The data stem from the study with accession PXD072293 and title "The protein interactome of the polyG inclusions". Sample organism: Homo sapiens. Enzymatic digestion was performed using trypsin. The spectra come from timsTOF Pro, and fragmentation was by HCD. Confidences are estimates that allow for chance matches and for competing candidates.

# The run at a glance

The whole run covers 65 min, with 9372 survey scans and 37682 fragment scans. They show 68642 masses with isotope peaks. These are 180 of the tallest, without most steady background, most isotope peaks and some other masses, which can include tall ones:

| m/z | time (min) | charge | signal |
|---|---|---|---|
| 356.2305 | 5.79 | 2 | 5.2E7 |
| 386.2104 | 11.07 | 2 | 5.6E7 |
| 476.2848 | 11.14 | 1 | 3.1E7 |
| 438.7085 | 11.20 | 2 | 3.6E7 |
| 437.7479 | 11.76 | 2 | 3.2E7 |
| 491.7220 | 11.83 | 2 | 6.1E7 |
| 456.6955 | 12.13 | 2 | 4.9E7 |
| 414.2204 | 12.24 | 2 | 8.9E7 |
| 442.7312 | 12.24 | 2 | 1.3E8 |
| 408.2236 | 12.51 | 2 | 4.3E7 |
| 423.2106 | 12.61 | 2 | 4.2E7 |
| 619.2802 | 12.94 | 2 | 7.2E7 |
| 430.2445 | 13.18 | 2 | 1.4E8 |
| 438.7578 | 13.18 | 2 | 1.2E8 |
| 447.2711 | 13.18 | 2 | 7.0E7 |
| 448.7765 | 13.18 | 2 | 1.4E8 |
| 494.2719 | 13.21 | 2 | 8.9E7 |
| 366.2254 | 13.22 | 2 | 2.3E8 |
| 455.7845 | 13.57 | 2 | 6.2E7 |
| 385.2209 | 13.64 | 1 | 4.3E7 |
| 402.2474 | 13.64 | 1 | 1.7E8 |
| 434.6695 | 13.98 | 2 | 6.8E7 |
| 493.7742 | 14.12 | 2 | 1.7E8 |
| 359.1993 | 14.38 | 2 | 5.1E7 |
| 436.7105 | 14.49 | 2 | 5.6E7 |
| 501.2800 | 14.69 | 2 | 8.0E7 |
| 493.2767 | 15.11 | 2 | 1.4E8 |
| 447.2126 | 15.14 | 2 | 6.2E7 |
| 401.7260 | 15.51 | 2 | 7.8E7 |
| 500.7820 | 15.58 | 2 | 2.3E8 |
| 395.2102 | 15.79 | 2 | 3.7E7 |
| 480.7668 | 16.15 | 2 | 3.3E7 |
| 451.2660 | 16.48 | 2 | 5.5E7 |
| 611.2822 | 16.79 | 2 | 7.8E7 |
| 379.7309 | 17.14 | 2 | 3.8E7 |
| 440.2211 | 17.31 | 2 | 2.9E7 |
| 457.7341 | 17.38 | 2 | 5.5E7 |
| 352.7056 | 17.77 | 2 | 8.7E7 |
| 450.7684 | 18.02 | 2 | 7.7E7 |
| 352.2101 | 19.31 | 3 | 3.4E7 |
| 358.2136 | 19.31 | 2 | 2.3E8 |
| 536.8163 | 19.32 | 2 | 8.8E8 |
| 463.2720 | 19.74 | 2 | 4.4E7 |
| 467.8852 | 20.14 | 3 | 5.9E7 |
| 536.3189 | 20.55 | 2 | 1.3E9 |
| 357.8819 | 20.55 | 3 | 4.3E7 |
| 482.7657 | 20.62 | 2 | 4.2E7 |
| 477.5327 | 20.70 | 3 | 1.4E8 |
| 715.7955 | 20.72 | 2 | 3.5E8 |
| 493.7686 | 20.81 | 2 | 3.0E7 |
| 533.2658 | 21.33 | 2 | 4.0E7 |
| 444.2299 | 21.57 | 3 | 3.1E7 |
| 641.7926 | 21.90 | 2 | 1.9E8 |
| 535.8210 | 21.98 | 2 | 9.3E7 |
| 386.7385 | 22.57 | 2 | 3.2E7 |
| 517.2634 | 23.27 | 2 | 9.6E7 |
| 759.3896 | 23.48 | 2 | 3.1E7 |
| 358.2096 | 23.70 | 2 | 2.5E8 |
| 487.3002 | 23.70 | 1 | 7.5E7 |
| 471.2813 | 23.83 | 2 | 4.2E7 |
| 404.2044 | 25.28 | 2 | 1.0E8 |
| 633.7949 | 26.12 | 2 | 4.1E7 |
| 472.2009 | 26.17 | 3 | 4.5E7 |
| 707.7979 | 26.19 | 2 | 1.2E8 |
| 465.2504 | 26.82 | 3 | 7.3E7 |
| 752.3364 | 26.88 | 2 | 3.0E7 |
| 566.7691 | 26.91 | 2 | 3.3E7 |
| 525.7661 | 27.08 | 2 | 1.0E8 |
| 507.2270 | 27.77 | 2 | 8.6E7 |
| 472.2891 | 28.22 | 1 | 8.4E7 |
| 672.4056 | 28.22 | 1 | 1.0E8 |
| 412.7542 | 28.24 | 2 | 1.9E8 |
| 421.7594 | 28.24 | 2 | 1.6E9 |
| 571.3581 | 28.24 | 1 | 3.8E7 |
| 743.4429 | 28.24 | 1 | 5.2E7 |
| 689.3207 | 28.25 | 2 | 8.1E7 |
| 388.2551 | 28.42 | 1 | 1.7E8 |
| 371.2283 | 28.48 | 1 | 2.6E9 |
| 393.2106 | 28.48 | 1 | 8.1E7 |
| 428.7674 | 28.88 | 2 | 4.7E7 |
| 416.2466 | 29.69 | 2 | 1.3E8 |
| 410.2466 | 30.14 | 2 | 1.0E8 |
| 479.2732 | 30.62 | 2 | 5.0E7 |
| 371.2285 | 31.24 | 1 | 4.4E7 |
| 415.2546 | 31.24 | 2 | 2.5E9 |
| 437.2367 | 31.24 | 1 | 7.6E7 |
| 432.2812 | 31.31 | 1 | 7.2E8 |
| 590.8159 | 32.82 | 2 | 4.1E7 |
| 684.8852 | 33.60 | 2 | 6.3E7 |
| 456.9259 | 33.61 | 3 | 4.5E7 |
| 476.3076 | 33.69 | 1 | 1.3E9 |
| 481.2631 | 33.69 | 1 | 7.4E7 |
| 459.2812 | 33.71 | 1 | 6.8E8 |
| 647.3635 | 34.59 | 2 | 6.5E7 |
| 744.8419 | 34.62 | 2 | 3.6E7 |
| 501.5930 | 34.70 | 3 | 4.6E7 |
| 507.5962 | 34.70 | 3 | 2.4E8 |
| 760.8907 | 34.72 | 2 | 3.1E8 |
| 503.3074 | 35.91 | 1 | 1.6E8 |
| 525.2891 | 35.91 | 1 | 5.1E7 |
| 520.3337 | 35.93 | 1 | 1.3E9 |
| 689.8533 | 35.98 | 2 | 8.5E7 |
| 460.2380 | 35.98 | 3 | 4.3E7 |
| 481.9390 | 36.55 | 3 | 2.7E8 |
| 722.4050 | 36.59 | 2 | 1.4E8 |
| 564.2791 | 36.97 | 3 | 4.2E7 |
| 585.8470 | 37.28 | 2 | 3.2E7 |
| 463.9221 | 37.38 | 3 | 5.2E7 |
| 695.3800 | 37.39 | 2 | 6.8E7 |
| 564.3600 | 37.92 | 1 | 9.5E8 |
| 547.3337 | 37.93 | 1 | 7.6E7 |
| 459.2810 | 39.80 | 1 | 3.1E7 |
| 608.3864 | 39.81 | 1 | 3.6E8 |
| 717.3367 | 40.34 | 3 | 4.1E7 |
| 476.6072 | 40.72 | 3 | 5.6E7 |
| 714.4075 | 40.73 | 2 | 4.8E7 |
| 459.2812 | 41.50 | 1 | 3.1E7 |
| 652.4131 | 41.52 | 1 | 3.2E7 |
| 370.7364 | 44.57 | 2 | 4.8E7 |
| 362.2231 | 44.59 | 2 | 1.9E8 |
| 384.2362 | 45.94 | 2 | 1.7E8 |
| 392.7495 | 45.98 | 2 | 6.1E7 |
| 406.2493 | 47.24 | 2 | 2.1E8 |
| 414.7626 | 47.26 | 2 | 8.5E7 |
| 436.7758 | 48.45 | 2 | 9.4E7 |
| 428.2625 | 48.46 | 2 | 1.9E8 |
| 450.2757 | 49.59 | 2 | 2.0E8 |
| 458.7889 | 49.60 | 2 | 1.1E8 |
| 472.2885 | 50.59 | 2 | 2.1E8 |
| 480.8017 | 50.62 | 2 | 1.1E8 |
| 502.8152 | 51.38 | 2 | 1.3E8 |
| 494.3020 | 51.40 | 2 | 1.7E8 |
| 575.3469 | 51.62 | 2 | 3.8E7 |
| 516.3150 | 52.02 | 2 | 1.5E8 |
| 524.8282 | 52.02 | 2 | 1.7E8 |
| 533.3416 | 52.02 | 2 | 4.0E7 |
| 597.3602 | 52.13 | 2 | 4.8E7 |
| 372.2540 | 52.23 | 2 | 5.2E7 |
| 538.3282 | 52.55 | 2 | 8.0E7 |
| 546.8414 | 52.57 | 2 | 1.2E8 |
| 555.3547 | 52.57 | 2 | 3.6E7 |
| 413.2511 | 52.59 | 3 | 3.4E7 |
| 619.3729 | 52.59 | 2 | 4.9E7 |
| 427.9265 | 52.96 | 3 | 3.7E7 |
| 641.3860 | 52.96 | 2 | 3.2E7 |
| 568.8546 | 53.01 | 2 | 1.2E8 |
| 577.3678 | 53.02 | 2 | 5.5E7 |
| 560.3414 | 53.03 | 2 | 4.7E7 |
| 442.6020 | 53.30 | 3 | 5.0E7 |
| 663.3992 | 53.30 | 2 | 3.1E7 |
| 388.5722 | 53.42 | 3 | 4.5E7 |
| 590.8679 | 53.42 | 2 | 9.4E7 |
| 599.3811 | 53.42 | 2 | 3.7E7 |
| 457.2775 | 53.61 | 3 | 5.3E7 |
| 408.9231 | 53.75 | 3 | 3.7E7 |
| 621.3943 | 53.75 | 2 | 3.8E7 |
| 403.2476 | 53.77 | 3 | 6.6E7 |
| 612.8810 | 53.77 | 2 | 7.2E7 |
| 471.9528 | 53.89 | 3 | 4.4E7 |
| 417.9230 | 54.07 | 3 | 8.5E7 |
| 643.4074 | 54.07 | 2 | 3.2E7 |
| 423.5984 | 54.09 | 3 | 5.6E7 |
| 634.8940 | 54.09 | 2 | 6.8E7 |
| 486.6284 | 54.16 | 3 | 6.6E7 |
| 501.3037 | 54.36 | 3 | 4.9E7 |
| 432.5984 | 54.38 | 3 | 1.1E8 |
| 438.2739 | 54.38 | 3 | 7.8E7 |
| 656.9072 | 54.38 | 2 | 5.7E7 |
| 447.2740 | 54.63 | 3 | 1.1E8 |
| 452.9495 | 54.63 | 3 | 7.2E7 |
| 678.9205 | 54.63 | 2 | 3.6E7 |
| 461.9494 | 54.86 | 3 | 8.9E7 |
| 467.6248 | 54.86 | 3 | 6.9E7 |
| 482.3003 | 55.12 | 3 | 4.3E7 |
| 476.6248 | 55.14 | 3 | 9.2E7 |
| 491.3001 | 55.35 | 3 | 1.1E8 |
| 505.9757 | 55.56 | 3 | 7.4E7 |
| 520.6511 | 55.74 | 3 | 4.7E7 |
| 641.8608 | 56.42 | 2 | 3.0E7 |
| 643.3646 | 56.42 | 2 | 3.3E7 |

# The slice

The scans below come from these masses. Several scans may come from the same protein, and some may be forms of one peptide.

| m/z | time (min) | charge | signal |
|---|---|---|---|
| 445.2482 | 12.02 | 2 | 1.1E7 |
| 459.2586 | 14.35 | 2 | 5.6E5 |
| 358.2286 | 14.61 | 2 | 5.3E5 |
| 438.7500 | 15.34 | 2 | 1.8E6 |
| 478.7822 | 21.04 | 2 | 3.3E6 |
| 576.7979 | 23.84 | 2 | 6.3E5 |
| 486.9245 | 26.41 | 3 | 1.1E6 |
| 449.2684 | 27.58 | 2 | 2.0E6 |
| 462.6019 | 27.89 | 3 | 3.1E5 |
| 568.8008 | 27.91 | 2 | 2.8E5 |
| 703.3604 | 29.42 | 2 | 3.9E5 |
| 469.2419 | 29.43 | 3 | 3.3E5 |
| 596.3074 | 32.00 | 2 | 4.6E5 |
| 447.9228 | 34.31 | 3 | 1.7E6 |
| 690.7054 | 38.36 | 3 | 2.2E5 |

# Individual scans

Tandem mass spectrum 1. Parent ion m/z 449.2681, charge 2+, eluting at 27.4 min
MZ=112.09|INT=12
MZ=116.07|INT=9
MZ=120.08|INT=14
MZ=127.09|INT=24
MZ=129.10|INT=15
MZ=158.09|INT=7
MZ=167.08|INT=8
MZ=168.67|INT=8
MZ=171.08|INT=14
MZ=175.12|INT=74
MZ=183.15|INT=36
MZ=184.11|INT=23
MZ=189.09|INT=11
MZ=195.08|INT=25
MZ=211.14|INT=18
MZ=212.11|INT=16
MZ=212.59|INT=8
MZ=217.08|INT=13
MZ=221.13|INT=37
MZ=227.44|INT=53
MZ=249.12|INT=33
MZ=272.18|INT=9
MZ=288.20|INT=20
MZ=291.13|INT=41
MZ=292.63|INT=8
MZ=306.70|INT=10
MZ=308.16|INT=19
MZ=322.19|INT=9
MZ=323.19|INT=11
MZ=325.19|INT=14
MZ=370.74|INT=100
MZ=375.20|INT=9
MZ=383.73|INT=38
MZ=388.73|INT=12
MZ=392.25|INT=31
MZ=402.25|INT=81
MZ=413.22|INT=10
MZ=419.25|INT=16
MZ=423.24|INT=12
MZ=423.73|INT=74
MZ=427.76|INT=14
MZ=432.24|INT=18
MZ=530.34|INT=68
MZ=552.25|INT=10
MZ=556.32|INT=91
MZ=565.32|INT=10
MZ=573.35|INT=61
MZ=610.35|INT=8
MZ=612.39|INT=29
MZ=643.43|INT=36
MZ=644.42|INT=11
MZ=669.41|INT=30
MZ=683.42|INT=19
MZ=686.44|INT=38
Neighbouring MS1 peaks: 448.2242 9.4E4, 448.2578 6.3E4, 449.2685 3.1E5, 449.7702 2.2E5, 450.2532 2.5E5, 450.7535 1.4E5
Assignments:
imm. R-NH3	112.09
y1-NH3	158.09
y1	175.12
a2	184.11
b2-NH3	195.08
b2	212.11
y2	288.20
b3-NH3	308.16
b3	325.19
y6-NH3^2	383.73
y6^2	392.25
y3	402.25
y4-NH3	556.32
y4	573.35
y5-NH3	669.41
y5	686.44
Ranked matches:
- NPLK(+43.01)NLR [90%]

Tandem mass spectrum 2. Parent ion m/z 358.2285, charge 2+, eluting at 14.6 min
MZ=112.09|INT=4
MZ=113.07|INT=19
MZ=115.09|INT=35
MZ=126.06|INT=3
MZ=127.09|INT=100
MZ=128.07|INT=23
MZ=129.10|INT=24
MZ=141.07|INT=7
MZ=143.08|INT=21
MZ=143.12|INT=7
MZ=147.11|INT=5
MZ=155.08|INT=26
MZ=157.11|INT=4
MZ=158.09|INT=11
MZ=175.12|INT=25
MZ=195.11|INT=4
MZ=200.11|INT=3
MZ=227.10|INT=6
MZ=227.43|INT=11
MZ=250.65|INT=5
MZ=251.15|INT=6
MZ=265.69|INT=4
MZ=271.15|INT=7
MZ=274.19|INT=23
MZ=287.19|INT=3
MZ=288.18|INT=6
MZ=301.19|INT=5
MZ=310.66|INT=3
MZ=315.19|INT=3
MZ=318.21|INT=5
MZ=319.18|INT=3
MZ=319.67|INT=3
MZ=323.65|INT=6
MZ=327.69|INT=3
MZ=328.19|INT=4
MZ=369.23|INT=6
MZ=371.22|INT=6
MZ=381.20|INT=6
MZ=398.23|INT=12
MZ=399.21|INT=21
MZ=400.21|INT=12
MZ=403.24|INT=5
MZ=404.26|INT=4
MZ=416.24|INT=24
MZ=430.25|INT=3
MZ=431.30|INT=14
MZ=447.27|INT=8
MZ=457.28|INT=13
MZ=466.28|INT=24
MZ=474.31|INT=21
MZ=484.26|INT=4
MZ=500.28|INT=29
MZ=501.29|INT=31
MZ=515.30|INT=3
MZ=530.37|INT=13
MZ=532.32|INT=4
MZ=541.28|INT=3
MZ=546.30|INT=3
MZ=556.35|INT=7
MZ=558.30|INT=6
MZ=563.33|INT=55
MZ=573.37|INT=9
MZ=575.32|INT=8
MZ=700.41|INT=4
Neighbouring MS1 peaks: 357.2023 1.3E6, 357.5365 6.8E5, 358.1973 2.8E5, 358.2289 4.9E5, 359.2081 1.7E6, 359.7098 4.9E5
Assignments:
a2	115.09
y1-H2O	129.10
b2	143.08
y1	147.11
y5^2	287.19
y2-NH3	301.19
y2	318.21
y4-NH3	457.28
y4	474.31
y5-NH3	556.35
y5	573.37
Ranked matches:
- AAVGVK(+43.01)K [55%]
- anything else [45%]

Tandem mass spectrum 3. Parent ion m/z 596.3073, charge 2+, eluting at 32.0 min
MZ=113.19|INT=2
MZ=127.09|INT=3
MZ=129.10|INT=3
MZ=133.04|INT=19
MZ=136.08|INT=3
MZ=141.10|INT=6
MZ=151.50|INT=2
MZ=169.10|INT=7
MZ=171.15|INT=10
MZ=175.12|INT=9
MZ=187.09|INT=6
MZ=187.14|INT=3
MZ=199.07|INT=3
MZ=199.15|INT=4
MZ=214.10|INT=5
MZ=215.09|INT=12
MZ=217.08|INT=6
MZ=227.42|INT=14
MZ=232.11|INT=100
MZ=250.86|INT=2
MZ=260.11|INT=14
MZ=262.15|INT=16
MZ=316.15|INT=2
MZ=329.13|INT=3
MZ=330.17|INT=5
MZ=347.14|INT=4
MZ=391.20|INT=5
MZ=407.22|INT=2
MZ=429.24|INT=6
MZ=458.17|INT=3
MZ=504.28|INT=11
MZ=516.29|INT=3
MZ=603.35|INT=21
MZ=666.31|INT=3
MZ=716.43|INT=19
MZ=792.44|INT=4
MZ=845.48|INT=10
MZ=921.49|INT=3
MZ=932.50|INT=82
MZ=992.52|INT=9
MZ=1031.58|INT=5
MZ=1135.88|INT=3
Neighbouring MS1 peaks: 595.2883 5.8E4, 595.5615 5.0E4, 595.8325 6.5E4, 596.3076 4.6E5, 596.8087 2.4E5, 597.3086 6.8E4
Assignments:
a1	133.04
y1	175.12
SE-H2O internal	199.07
SE internal	217.08
a2	232.11
b2	260.11
y2	262.15
VSE internal	316.15
b3-H2O	329.13
SEL internal	330.17
b3	347.14
y3	391.20
VSEL internal	429.24
b4-H2O	458.17
y4	504.28
y9^2	516.29
y5	603.35
y6	716.43
y7	845.48
y8	932.50
y9	1031.58
Ranked matches:
- C(+57.02)VSELVIESR [99%]

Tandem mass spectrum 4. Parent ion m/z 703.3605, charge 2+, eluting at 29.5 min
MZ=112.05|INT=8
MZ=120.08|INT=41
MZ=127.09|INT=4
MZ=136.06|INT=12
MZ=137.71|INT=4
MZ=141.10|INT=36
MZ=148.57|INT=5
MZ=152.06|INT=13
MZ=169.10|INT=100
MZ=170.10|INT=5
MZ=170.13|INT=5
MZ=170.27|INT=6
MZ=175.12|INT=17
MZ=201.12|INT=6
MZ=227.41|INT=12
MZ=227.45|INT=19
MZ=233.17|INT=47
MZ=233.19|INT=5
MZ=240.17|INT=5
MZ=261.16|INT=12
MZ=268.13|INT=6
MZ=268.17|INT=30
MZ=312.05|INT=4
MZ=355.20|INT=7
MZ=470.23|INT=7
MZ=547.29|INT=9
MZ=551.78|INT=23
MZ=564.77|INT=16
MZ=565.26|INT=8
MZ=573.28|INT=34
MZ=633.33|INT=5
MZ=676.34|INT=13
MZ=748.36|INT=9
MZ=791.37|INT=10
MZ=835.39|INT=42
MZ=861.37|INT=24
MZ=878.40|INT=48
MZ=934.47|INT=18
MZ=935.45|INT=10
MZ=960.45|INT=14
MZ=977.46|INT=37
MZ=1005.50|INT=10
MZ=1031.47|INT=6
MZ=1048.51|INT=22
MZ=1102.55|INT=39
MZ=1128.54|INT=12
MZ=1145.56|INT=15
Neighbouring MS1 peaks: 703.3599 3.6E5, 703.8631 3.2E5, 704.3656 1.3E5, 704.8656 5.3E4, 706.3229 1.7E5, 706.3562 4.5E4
Assignments:
imm. F	120.08
PA-CO internal	141.10
PA internal	169.10
y1	175.12
a2	233.17
b2	261.16
PAV internal	268.17
PAVS internal	355.20
PAVSD internal	470.23
y4	547.29
y10-NH3^2	564.77
y10^2	573.28
y5	676.34
y6	791.37
y7-NH3	861.37
y7	878.40
y8-NH3	960.45
y8	977.46
y9-NH3	1031.47
y9	1048.51
y10-NH3	1128.54
y10	1145.56
Ranked matches:
- FLPAVSDENSK(+43.01)R [85%]
- anything else [15%]

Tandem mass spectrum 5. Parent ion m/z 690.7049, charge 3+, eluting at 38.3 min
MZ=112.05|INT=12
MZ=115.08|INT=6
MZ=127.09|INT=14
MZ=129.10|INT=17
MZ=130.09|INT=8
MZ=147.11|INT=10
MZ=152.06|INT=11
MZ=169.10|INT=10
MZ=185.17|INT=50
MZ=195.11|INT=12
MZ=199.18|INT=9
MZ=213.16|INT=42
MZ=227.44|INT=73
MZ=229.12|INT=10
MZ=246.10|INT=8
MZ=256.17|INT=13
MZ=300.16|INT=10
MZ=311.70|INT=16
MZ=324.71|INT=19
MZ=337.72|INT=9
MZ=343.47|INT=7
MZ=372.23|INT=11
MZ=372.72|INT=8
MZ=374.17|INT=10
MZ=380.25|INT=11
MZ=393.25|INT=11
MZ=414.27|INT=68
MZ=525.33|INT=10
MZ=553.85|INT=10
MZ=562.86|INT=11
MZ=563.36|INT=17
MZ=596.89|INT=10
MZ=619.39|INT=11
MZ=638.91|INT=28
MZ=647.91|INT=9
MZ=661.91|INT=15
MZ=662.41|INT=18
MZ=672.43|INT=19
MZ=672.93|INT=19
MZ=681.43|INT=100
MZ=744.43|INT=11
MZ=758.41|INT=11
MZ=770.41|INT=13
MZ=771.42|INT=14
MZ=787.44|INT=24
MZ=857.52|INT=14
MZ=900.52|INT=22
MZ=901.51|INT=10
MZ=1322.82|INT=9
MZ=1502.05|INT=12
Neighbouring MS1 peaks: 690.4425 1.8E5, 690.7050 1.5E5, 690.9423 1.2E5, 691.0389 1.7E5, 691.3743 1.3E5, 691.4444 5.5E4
Assignments: -
Ranked matches: no confident match

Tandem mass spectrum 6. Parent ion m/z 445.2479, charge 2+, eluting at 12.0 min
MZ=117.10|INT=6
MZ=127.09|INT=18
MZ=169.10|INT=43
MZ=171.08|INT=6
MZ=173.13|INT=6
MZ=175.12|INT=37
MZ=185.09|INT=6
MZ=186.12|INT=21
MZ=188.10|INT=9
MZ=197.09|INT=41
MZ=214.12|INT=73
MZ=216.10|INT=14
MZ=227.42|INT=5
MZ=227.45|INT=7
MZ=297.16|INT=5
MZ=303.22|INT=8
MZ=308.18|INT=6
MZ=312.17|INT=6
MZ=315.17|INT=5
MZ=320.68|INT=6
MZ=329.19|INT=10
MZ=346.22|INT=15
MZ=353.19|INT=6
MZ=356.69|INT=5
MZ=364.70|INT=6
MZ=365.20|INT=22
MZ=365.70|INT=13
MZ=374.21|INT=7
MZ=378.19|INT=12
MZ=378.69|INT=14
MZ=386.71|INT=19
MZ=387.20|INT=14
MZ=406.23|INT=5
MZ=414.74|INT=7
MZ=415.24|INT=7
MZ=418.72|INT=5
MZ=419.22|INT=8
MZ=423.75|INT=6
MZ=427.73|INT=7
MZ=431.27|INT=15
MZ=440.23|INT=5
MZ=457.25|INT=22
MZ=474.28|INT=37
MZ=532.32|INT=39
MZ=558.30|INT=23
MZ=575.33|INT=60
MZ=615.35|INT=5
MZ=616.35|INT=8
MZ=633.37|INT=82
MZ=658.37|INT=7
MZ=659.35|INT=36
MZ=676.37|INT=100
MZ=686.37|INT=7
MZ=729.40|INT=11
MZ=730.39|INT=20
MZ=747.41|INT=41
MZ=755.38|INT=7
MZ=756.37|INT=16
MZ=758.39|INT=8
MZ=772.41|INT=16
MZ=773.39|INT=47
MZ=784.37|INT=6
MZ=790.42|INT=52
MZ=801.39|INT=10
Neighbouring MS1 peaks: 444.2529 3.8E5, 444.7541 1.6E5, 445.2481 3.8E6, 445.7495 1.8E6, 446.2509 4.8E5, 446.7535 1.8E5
Assignments:
y1	175.12
a2	186.12
NT-CO internal	188.10
b2-NH3	197.09
b2	214.12
NT internal	216.10
b3-H2O	297.16
b3	315.17
y2-NH3	329.19
y2	346.22
y6-H2O^2	386.71
y3-NH3	457.25
y3	474.28
y4-NH3	558.30
y4	575.33
y5-H2O	658.37
y5-NH3	659.35
y5	676.37
y6-H2O	772.41
y6-NH3	773.39
y6	790.42
Ranked matches:
- VNTTQK(+43.01)R [90%]

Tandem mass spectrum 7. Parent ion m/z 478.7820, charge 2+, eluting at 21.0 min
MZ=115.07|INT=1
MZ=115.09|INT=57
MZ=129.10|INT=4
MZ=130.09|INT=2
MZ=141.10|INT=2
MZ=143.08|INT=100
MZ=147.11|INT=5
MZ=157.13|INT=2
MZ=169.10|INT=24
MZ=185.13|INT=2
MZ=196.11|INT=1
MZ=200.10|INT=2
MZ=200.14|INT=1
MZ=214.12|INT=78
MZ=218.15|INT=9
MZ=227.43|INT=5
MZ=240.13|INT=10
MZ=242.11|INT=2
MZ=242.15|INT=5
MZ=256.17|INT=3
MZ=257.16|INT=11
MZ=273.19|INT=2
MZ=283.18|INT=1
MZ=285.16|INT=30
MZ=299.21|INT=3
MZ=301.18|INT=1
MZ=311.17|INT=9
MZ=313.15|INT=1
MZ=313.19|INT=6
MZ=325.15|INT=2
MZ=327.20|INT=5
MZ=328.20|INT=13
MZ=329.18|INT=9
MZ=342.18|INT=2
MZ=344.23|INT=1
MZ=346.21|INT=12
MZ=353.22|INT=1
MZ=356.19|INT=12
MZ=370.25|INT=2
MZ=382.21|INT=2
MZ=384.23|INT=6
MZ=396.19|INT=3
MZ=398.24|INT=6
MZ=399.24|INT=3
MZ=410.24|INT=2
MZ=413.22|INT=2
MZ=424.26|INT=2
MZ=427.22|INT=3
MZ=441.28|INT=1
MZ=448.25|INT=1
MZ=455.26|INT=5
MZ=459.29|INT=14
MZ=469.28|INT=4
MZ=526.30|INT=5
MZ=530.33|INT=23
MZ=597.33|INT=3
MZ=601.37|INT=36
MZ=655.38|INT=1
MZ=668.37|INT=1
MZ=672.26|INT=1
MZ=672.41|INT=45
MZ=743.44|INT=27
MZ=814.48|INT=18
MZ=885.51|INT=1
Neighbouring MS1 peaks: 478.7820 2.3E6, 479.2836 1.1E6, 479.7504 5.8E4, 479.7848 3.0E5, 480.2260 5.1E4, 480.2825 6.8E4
Assignments:
a2	115.09
y1-H2O	129.10
y1-NH3	130.09
b2	143.08
y1	147.11
AL-CO internal	157.13
AL internal	185.13
b3-H2O	196.11
QA internal	200.10
y2-H2O	200.14
b3	214.12
y2	218.15
LQ internal	242.15
AAL internal	256.17
a4	257.16
b4	285.16
y6^2	301.18
ALQ internal	313.19
AAAL internal	327.20
y3-H2O	328.20
y3-NH3	329.18
y3	346.21
b5	356.19
AALQ internal	384.23
y4-H2O	441.28
y4	459.29
y5	530.33
y6	601.37
y7-NH3	655.38
y7	672.41
y8	743.44
y9	814.48
y10	885.51
Ranked matches:
- AAAAAAALQAK [99%]

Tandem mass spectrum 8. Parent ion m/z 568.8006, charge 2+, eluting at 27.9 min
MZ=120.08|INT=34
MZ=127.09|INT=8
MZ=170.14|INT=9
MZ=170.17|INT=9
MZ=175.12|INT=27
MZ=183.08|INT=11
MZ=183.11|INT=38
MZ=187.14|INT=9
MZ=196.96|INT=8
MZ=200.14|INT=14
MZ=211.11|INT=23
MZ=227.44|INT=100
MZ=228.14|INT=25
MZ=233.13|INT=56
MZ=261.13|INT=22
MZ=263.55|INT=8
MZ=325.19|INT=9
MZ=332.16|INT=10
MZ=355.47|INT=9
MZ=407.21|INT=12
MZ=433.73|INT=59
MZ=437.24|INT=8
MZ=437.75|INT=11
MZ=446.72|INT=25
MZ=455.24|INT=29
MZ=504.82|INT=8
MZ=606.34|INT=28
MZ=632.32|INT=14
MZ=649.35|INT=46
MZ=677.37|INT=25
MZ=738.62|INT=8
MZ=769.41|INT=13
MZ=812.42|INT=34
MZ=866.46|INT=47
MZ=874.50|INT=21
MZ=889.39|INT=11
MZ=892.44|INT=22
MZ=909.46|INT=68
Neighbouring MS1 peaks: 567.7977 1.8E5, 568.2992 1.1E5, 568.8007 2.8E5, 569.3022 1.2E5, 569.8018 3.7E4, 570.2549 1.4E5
Assignments:
y1	175.12
a2	200.14
b2-NH3	211.11
b2	228.14
b3	325.19
PYA internal	332.16
y3	407.21
y7-NH3^2	446.72
y7^2	455.24
y5-NH3	632.32
y5	649.35
y6	812.42
y7-NH3	892.44
y7	909.46
Ranked matches:
- LNPYAK(+43.01)TMR [85%]
- anything else [15%]

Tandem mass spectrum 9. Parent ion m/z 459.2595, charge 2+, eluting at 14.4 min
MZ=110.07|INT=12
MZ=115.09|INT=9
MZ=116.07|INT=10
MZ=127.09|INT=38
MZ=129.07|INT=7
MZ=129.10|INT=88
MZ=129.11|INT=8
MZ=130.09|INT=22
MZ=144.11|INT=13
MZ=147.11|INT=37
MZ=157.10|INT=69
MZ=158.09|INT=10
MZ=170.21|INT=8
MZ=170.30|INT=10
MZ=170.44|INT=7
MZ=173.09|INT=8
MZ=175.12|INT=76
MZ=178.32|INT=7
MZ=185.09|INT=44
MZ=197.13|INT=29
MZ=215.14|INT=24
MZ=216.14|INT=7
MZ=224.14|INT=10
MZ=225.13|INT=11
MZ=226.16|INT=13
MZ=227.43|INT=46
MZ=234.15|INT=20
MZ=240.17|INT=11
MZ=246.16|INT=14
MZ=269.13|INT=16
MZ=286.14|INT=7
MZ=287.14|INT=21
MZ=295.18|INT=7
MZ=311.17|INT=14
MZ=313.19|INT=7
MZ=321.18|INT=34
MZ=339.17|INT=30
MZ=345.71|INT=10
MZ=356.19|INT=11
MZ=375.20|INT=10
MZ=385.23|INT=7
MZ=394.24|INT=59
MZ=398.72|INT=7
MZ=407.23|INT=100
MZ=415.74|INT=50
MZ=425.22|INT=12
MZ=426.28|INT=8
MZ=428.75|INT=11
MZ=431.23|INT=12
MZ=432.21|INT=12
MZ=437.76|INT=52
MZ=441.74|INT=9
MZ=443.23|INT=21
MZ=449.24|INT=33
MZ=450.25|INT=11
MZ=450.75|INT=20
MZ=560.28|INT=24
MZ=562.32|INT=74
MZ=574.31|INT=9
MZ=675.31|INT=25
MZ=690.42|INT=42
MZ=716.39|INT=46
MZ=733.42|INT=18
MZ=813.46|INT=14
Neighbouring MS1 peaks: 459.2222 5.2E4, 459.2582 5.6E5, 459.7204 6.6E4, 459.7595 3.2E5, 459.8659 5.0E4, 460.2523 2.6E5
Assignments:
y1-H2O	129.10
y1-NH3	130.09
y1	147.11
a2	157.10
b2	185.09
y2-H2O	216.14
y4^2	225.13
y2	234.15
y3	321.18
b3-NH3	339.17
b3	356.19
y7-NH3^2	407.23
y7^2	415.74
y4-H2O	431.23
y4-NH3	432.21
y4	449.24
p-H2O^2	450.25
p-NH3^2	450.75
y5	562.32
y6-NH3	716.39
y6	733.42
y7-NH3	813.46
Ranked matches:
- SPK(+43.01)LQSSK [90%]

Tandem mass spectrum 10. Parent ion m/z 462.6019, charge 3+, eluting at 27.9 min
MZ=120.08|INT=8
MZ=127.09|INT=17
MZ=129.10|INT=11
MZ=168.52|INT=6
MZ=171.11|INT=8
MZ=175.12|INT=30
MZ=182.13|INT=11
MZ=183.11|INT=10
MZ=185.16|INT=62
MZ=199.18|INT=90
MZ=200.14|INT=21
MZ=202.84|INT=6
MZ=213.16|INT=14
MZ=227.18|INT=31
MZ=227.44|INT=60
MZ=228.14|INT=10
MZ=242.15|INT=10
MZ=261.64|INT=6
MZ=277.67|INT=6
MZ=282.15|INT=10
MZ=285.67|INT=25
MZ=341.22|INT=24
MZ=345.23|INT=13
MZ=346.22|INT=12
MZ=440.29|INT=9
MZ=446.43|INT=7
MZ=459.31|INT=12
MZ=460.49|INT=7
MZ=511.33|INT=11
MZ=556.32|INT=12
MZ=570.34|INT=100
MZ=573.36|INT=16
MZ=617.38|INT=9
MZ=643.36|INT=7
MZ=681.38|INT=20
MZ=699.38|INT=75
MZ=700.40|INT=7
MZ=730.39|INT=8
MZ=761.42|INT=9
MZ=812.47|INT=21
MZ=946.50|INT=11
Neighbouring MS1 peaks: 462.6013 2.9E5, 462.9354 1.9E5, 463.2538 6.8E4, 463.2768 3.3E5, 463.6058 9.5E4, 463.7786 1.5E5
Assignments:
y1	175.12
a2	185.16
b2	213.16
VAA internal	242.15
b3	341.22
y2	346.22
b4	440.29
y3	459.31
b5	511.33
y4-NH3	556.32
y4	573.36
y5-NH3	643.36
y6-NH3	730.39
y9	946.50
Ranked matches:
- VIQVAAGSSNLK(+43.01)R [90%]

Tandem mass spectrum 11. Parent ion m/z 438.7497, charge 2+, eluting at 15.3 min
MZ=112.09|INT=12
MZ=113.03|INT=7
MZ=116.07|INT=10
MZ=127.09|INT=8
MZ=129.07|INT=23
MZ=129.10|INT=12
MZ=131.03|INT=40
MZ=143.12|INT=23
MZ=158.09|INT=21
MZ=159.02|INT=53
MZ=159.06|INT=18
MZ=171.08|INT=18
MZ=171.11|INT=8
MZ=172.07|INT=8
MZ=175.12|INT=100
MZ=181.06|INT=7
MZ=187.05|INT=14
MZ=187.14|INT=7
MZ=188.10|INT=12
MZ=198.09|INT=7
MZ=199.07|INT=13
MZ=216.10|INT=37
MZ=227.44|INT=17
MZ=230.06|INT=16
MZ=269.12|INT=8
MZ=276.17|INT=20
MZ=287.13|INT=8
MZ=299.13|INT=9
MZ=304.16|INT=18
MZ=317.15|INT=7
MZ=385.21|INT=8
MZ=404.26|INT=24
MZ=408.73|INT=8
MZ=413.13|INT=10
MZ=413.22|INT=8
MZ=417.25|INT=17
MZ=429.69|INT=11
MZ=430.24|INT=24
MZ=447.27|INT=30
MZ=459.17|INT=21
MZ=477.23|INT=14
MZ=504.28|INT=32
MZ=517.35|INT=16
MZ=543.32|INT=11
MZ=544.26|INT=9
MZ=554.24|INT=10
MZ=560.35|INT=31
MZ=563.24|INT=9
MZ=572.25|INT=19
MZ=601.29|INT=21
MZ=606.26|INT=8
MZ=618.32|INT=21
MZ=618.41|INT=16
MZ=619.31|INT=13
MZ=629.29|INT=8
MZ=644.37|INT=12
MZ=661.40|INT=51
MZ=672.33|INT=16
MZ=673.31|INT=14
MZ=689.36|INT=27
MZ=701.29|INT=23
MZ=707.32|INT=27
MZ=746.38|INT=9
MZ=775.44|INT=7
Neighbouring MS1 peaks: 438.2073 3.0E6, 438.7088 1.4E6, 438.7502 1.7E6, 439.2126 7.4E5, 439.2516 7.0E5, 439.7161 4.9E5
Assignments:
imm. R-NH3	112.09
y1-NH3	158.09
y1	175.12
a2	188.10
b2-H2O	198.09
b2-NH3	199.07
b2	216.10
y2	276.17
b3-H2O	299.13
b3	317.15
y3	447.27
y4-NH3	543.32
y4	560.35
y5-NH3	644.37
y5	661.40
y6	775.44
Ranked matches:
- TNTLK(+43.01)TR [90%]

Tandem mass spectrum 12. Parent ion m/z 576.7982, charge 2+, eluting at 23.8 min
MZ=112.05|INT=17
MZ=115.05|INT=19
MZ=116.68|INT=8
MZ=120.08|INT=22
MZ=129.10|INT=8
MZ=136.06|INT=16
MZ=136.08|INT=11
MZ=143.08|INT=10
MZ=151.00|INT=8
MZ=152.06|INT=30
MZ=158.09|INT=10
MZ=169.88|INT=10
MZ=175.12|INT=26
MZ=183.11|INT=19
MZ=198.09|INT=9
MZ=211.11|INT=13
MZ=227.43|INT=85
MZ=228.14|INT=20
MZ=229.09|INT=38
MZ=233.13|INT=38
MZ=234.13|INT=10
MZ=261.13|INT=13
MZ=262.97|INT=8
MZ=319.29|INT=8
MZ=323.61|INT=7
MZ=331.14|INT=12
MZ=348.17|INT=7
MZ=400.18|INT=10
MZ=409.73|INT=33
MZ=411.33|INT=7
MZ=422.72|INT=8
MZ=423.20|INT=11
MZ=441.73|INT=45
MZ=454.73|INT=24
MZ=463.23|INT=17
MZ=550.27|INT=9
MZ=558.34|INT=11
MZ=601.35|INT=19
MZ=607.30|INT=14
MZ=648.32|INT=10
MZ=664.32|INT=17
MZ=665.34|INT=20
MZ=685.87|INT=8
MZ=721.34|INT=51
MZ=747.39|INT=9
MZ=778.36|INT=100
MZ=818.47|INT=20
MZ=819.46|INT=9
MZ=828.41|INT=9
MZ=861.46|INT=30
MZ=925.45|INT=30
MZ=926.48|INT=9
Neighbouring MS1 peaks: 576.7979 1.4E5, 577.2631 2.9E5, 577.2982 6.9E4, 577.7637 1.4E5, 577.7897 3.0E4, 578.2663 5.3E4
Against scan 8, the neutral mass is about 16.00 Da heavier. Shared peaks include scan 8's b2 and y1. Moved by the same mass, divided by the ion's charge: scan 8's y3 to 423.20, y5 to 665.34, y6 to 828.41, y7^2 to 463.23.
Assignments:
imm. Y	136.08
y1-NH3	158.09
y1	175.12
b2-NH3	211.11
b2	228.14
y3	423.20
y7-NH3^2	454.73
y7^2	463.23
y5-CH4SO	601.35
y5-NH3	648.32
y5	665.34
y6	828.41
y7-CH4SO	861.46
Ranked matches:
- LNPYAK(+43.01)TM(+15.99)R [85%]
- anything else [15%]

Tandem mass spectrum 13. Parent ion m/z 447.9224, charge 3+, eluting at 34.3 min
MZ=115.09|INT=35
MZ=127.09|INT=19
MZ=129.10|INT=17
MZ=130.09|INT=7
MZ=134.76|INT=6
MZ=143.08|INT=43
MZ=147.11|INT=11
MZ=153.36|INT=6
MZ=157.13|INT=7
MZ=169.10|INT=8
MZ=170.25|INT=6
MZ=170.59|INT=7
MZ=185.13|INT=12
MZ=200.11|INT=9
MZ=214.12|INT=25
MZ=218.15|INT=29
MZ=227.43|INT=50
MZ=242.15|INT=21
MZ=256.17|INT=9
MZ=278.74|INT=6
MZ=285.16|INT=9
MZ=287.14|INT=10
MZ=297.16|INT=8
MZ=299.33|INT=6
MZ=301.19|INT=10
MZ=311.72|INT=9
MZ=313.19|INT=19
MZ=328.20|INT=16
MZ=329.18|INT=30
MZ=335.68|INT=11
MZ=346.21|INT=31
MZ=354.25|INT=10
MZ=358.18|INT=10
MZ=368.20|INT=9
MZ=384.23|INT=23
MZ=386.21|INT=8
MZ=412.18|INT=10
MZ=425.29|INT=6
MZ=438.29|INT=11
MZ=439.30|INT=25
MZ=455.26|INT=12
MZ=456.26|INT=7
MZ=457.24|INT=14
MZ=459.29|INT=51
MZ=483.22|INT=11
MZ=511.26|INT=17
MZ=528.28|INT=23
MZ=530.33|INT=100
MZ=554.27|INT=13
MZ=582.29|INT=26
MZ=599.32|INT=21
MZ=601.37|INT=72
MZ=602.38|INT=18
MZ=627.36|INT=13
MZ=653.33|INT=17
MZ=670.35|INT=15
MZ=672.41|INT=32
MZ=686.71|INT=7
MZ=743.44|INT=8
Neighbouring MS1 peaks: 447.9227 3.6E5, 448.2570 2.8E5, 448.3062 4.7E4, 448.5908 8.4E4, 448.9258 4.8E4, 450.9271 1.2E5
Against scan 7, this peptide measures about 385.20 Da heavier. Recurring here: scan 7's y2, y3, y4, y5, y6, y6^2, y7 and y8. Moved by the same mass: that scan's b2 to 528.28 (b5 here), b3 to 599.32 (b6 here), b4 to 670.35 (b7 here).
Assignments:
AA-CO internal	115.09
y1-H2O	129.10
y1-NH3	130.09
AA internal	143.08
y1	147.11
AL-CO internal	157.13
AL internal	185.13
QA internal	200.11
AAA internal	214.12
y2	218.15
LQ internal	242.15
AAAA internal	285.16
DK(+43.01) internal	287.14
y6^2	301.19
ALQ internal	313.19
y3-H2O	328.20
y3-NH3	329.18
b7^2	335.68
y3	346.21
b3-H2O	368.20
AALQ internal	384.23
b3	386.21
b4	457.24
y4	459.29
b5-NH3	511.26
b5	528.28
y5	530.33
b6-NH3	582.29
b6	599.32
y6	601.37
b7-NH3	653.33
b7	670.35
y7	672.41
y8	743.44
Ranked matches:
- VDK(+43.01)AAAAAAALQAK [80%]
- (+43.01)-VDKAAAAAAALQAK [10%]
Localization is not certain.

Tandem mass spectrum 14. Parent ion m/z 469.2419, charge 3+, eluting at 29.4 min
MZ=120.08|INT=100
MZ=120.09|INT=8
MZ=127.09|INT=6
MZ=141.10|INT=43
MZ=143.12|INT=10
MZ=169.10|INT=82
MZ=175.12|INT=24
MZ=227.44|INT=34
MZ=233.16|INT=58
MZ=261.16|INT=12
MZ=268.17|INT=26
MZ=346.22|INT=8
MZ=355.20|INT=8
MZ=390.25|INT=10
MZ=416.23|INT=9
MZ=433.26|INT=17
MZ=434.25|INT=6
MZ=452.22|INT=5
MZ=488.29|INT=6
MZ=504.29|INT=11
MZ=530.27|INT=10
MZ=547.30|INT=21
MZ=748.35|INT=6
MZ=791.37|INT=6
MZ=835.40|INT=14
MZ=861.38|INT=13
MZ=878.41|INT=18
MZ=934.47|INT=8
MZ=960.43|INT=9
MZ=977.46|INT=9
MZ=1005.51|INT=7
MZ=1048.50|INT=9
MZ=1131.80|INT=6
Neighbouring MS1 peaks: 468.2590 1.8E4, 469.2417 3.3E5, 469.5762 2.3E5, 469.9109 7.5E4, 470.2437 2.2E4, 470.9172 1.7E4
Same neutral mass as scan 4, in a different charge state and at about the same time. Recurring here: that scan's b2, y1, y4, y6, y7, y8 and y9.
Assignments:
imm. F	120.08
PA-CO internal	141.10
PA internal	169.10
y1	175.12
a2	233.16
b2	261.16
PAV internal	268.17
y2	346.22
y3-NH3	416.23
y3	433.26
y4-NH3	530.27
y4	547.30
y6	791.37
y7-NH3	861.38
y7	878.41
y8-NH3	960.43
y8	977.46
y9	1048.50
Ranked matches:
- FLPAVSDENSK(+43.01)R [90%]

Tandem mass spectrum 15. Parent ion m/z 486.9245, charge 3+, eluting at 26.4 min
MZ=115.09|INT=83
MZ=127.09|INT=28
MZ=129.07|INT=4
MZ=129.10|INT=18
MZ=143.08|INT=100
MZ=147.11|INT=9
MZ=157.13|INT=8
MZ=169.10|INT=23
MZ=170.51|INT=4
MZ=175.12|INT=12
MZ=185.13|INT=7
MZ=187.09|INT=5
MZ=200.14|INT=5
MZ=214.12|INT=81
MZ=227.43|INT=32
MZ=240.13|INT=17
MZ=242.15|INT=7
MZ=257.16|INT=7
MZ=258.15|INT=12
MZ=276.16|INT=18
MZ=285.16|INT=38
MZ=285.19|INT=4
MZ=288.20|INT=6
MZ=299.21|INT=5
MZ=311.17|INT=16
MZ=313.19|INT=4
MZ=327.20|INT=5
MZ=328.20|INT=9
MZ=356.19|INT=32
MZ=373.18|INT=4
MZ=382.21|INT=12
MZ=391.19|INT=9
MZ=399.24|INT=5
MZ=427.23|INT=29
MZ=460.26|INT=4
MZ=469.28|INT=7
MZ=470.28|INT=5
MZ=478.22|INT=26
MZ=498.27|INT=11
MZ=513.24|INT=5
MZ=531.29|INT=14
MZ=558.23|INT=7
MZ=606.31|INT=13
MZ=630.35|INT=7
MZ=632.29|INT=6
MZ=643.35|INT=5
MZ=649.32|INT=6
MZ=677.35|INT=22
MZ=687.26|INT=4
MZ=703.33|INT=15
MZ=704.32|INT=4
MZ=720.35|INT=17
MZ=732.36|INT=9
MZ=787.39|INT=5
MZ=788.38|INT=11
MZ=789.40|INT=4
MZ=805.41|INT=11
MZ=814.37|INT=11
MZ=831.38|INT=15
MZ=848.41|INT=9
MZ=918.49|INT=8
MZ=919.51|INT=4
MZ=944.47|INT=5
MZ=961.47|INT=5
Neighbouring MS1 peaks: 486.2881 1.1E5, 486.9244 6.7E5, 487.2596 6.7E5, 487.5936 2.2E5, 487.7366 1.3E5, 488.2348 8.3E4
Against scan 7, the neutral mass is about 502.20 Da heavier. Shared peaks include scan 7's b2, b3, b4, b5 and y1. Shifted by that mass: that scan's y2 to 720.35 (y6 here), y3 to 848.41 (y7 here).
Assignments:
a2	115.09
y1-H2O	129.10
b2	143.08
y1	147.11
AL-CO internal	157.13
AL internal	185.13
y3-H2O^2	187.09
b3	214.12
LQ internal	242.15
y2-H2O	258.15
y2	276.16
b4	285.16
AAAL internal	327.20
b5	356.19
y3-H2O	373.18
y3	391.19
a6	399.24
b6	427.23
y4	478.22
b7	498.27
y5-NH3	632.29
y5	649.32
y6-NH3	703.33
y6	720.35
y7-NH3	831.38
y7	848.41
y8-NH3	944.47
Ranked matches:
- AAAAAAALQAK(+43.01)SDEK [90%]

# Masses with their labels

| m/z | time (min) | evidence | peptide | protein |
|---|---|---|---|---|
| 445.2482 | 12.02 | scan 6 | VNTTQK(+43.01)R | RPL4 |
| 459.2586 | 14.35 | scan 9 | SPK(+43.01)LQSSK | NOP2 |
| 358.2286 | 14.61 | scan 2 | AAVGVK(+43.01)K (uncertain) | RPL4, if the peptide is right |
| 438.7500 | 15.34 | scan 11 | TNTLK(+43.01)TR | NOP2 |
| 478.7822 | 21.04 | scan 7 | AAAAAAALQAK | RPL4 |
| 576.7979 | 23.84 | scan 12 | LNPYAK(+43.01)TM(+15.99)R | RPL4 |
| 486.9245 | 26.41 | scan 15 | AAAAAAALQAK(+43.01)SDEK | RPL4 |
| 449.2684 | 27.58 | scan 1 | NPLK(+43.01)NLR | RPL4 (or a close relative) |
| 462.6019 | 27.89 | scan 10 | VIQVAAGSSNLK(+43.01)R | ALDH2 |
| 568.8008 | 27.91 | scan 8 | LNPYAK(+43.01)TMR | RPL4 |
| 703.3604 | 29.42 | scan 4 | FLPAVSDENSK(+43.01)R | NOP2 |
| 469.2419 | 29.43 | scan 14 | FLPAVSDENSK(+43.01)R | NOP2 |
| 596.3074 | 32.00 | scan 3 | C(+57.02)VSELVIESR | NUP93 |
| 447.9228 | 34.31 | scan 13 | VDK(+43.01)AAAAAAALQAK (site uncertain) | RPL4 |
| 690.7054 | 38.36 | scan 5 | unassigned | - |

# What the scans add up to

- Scans 1, 6, 7, 8, 12, 13 and 15: 6 peptides of Large ribosomal subunit protein uL4 (RPL4, P36578). These scans cover residues 115-121, 317-323, 328-336 and 351-368 of its 427 residues. 1 of the peptides could also come from a close relative. Scan 2 may belong here too.
- Scans 4, 9, 11 and 14: 3 peptides of 28S rRNA (cytosine(4447)-C(5))-methyltransferase (NOP2, P46087). These scans cover residues 31-42, 314-320 and 702-709 of its 812 residues.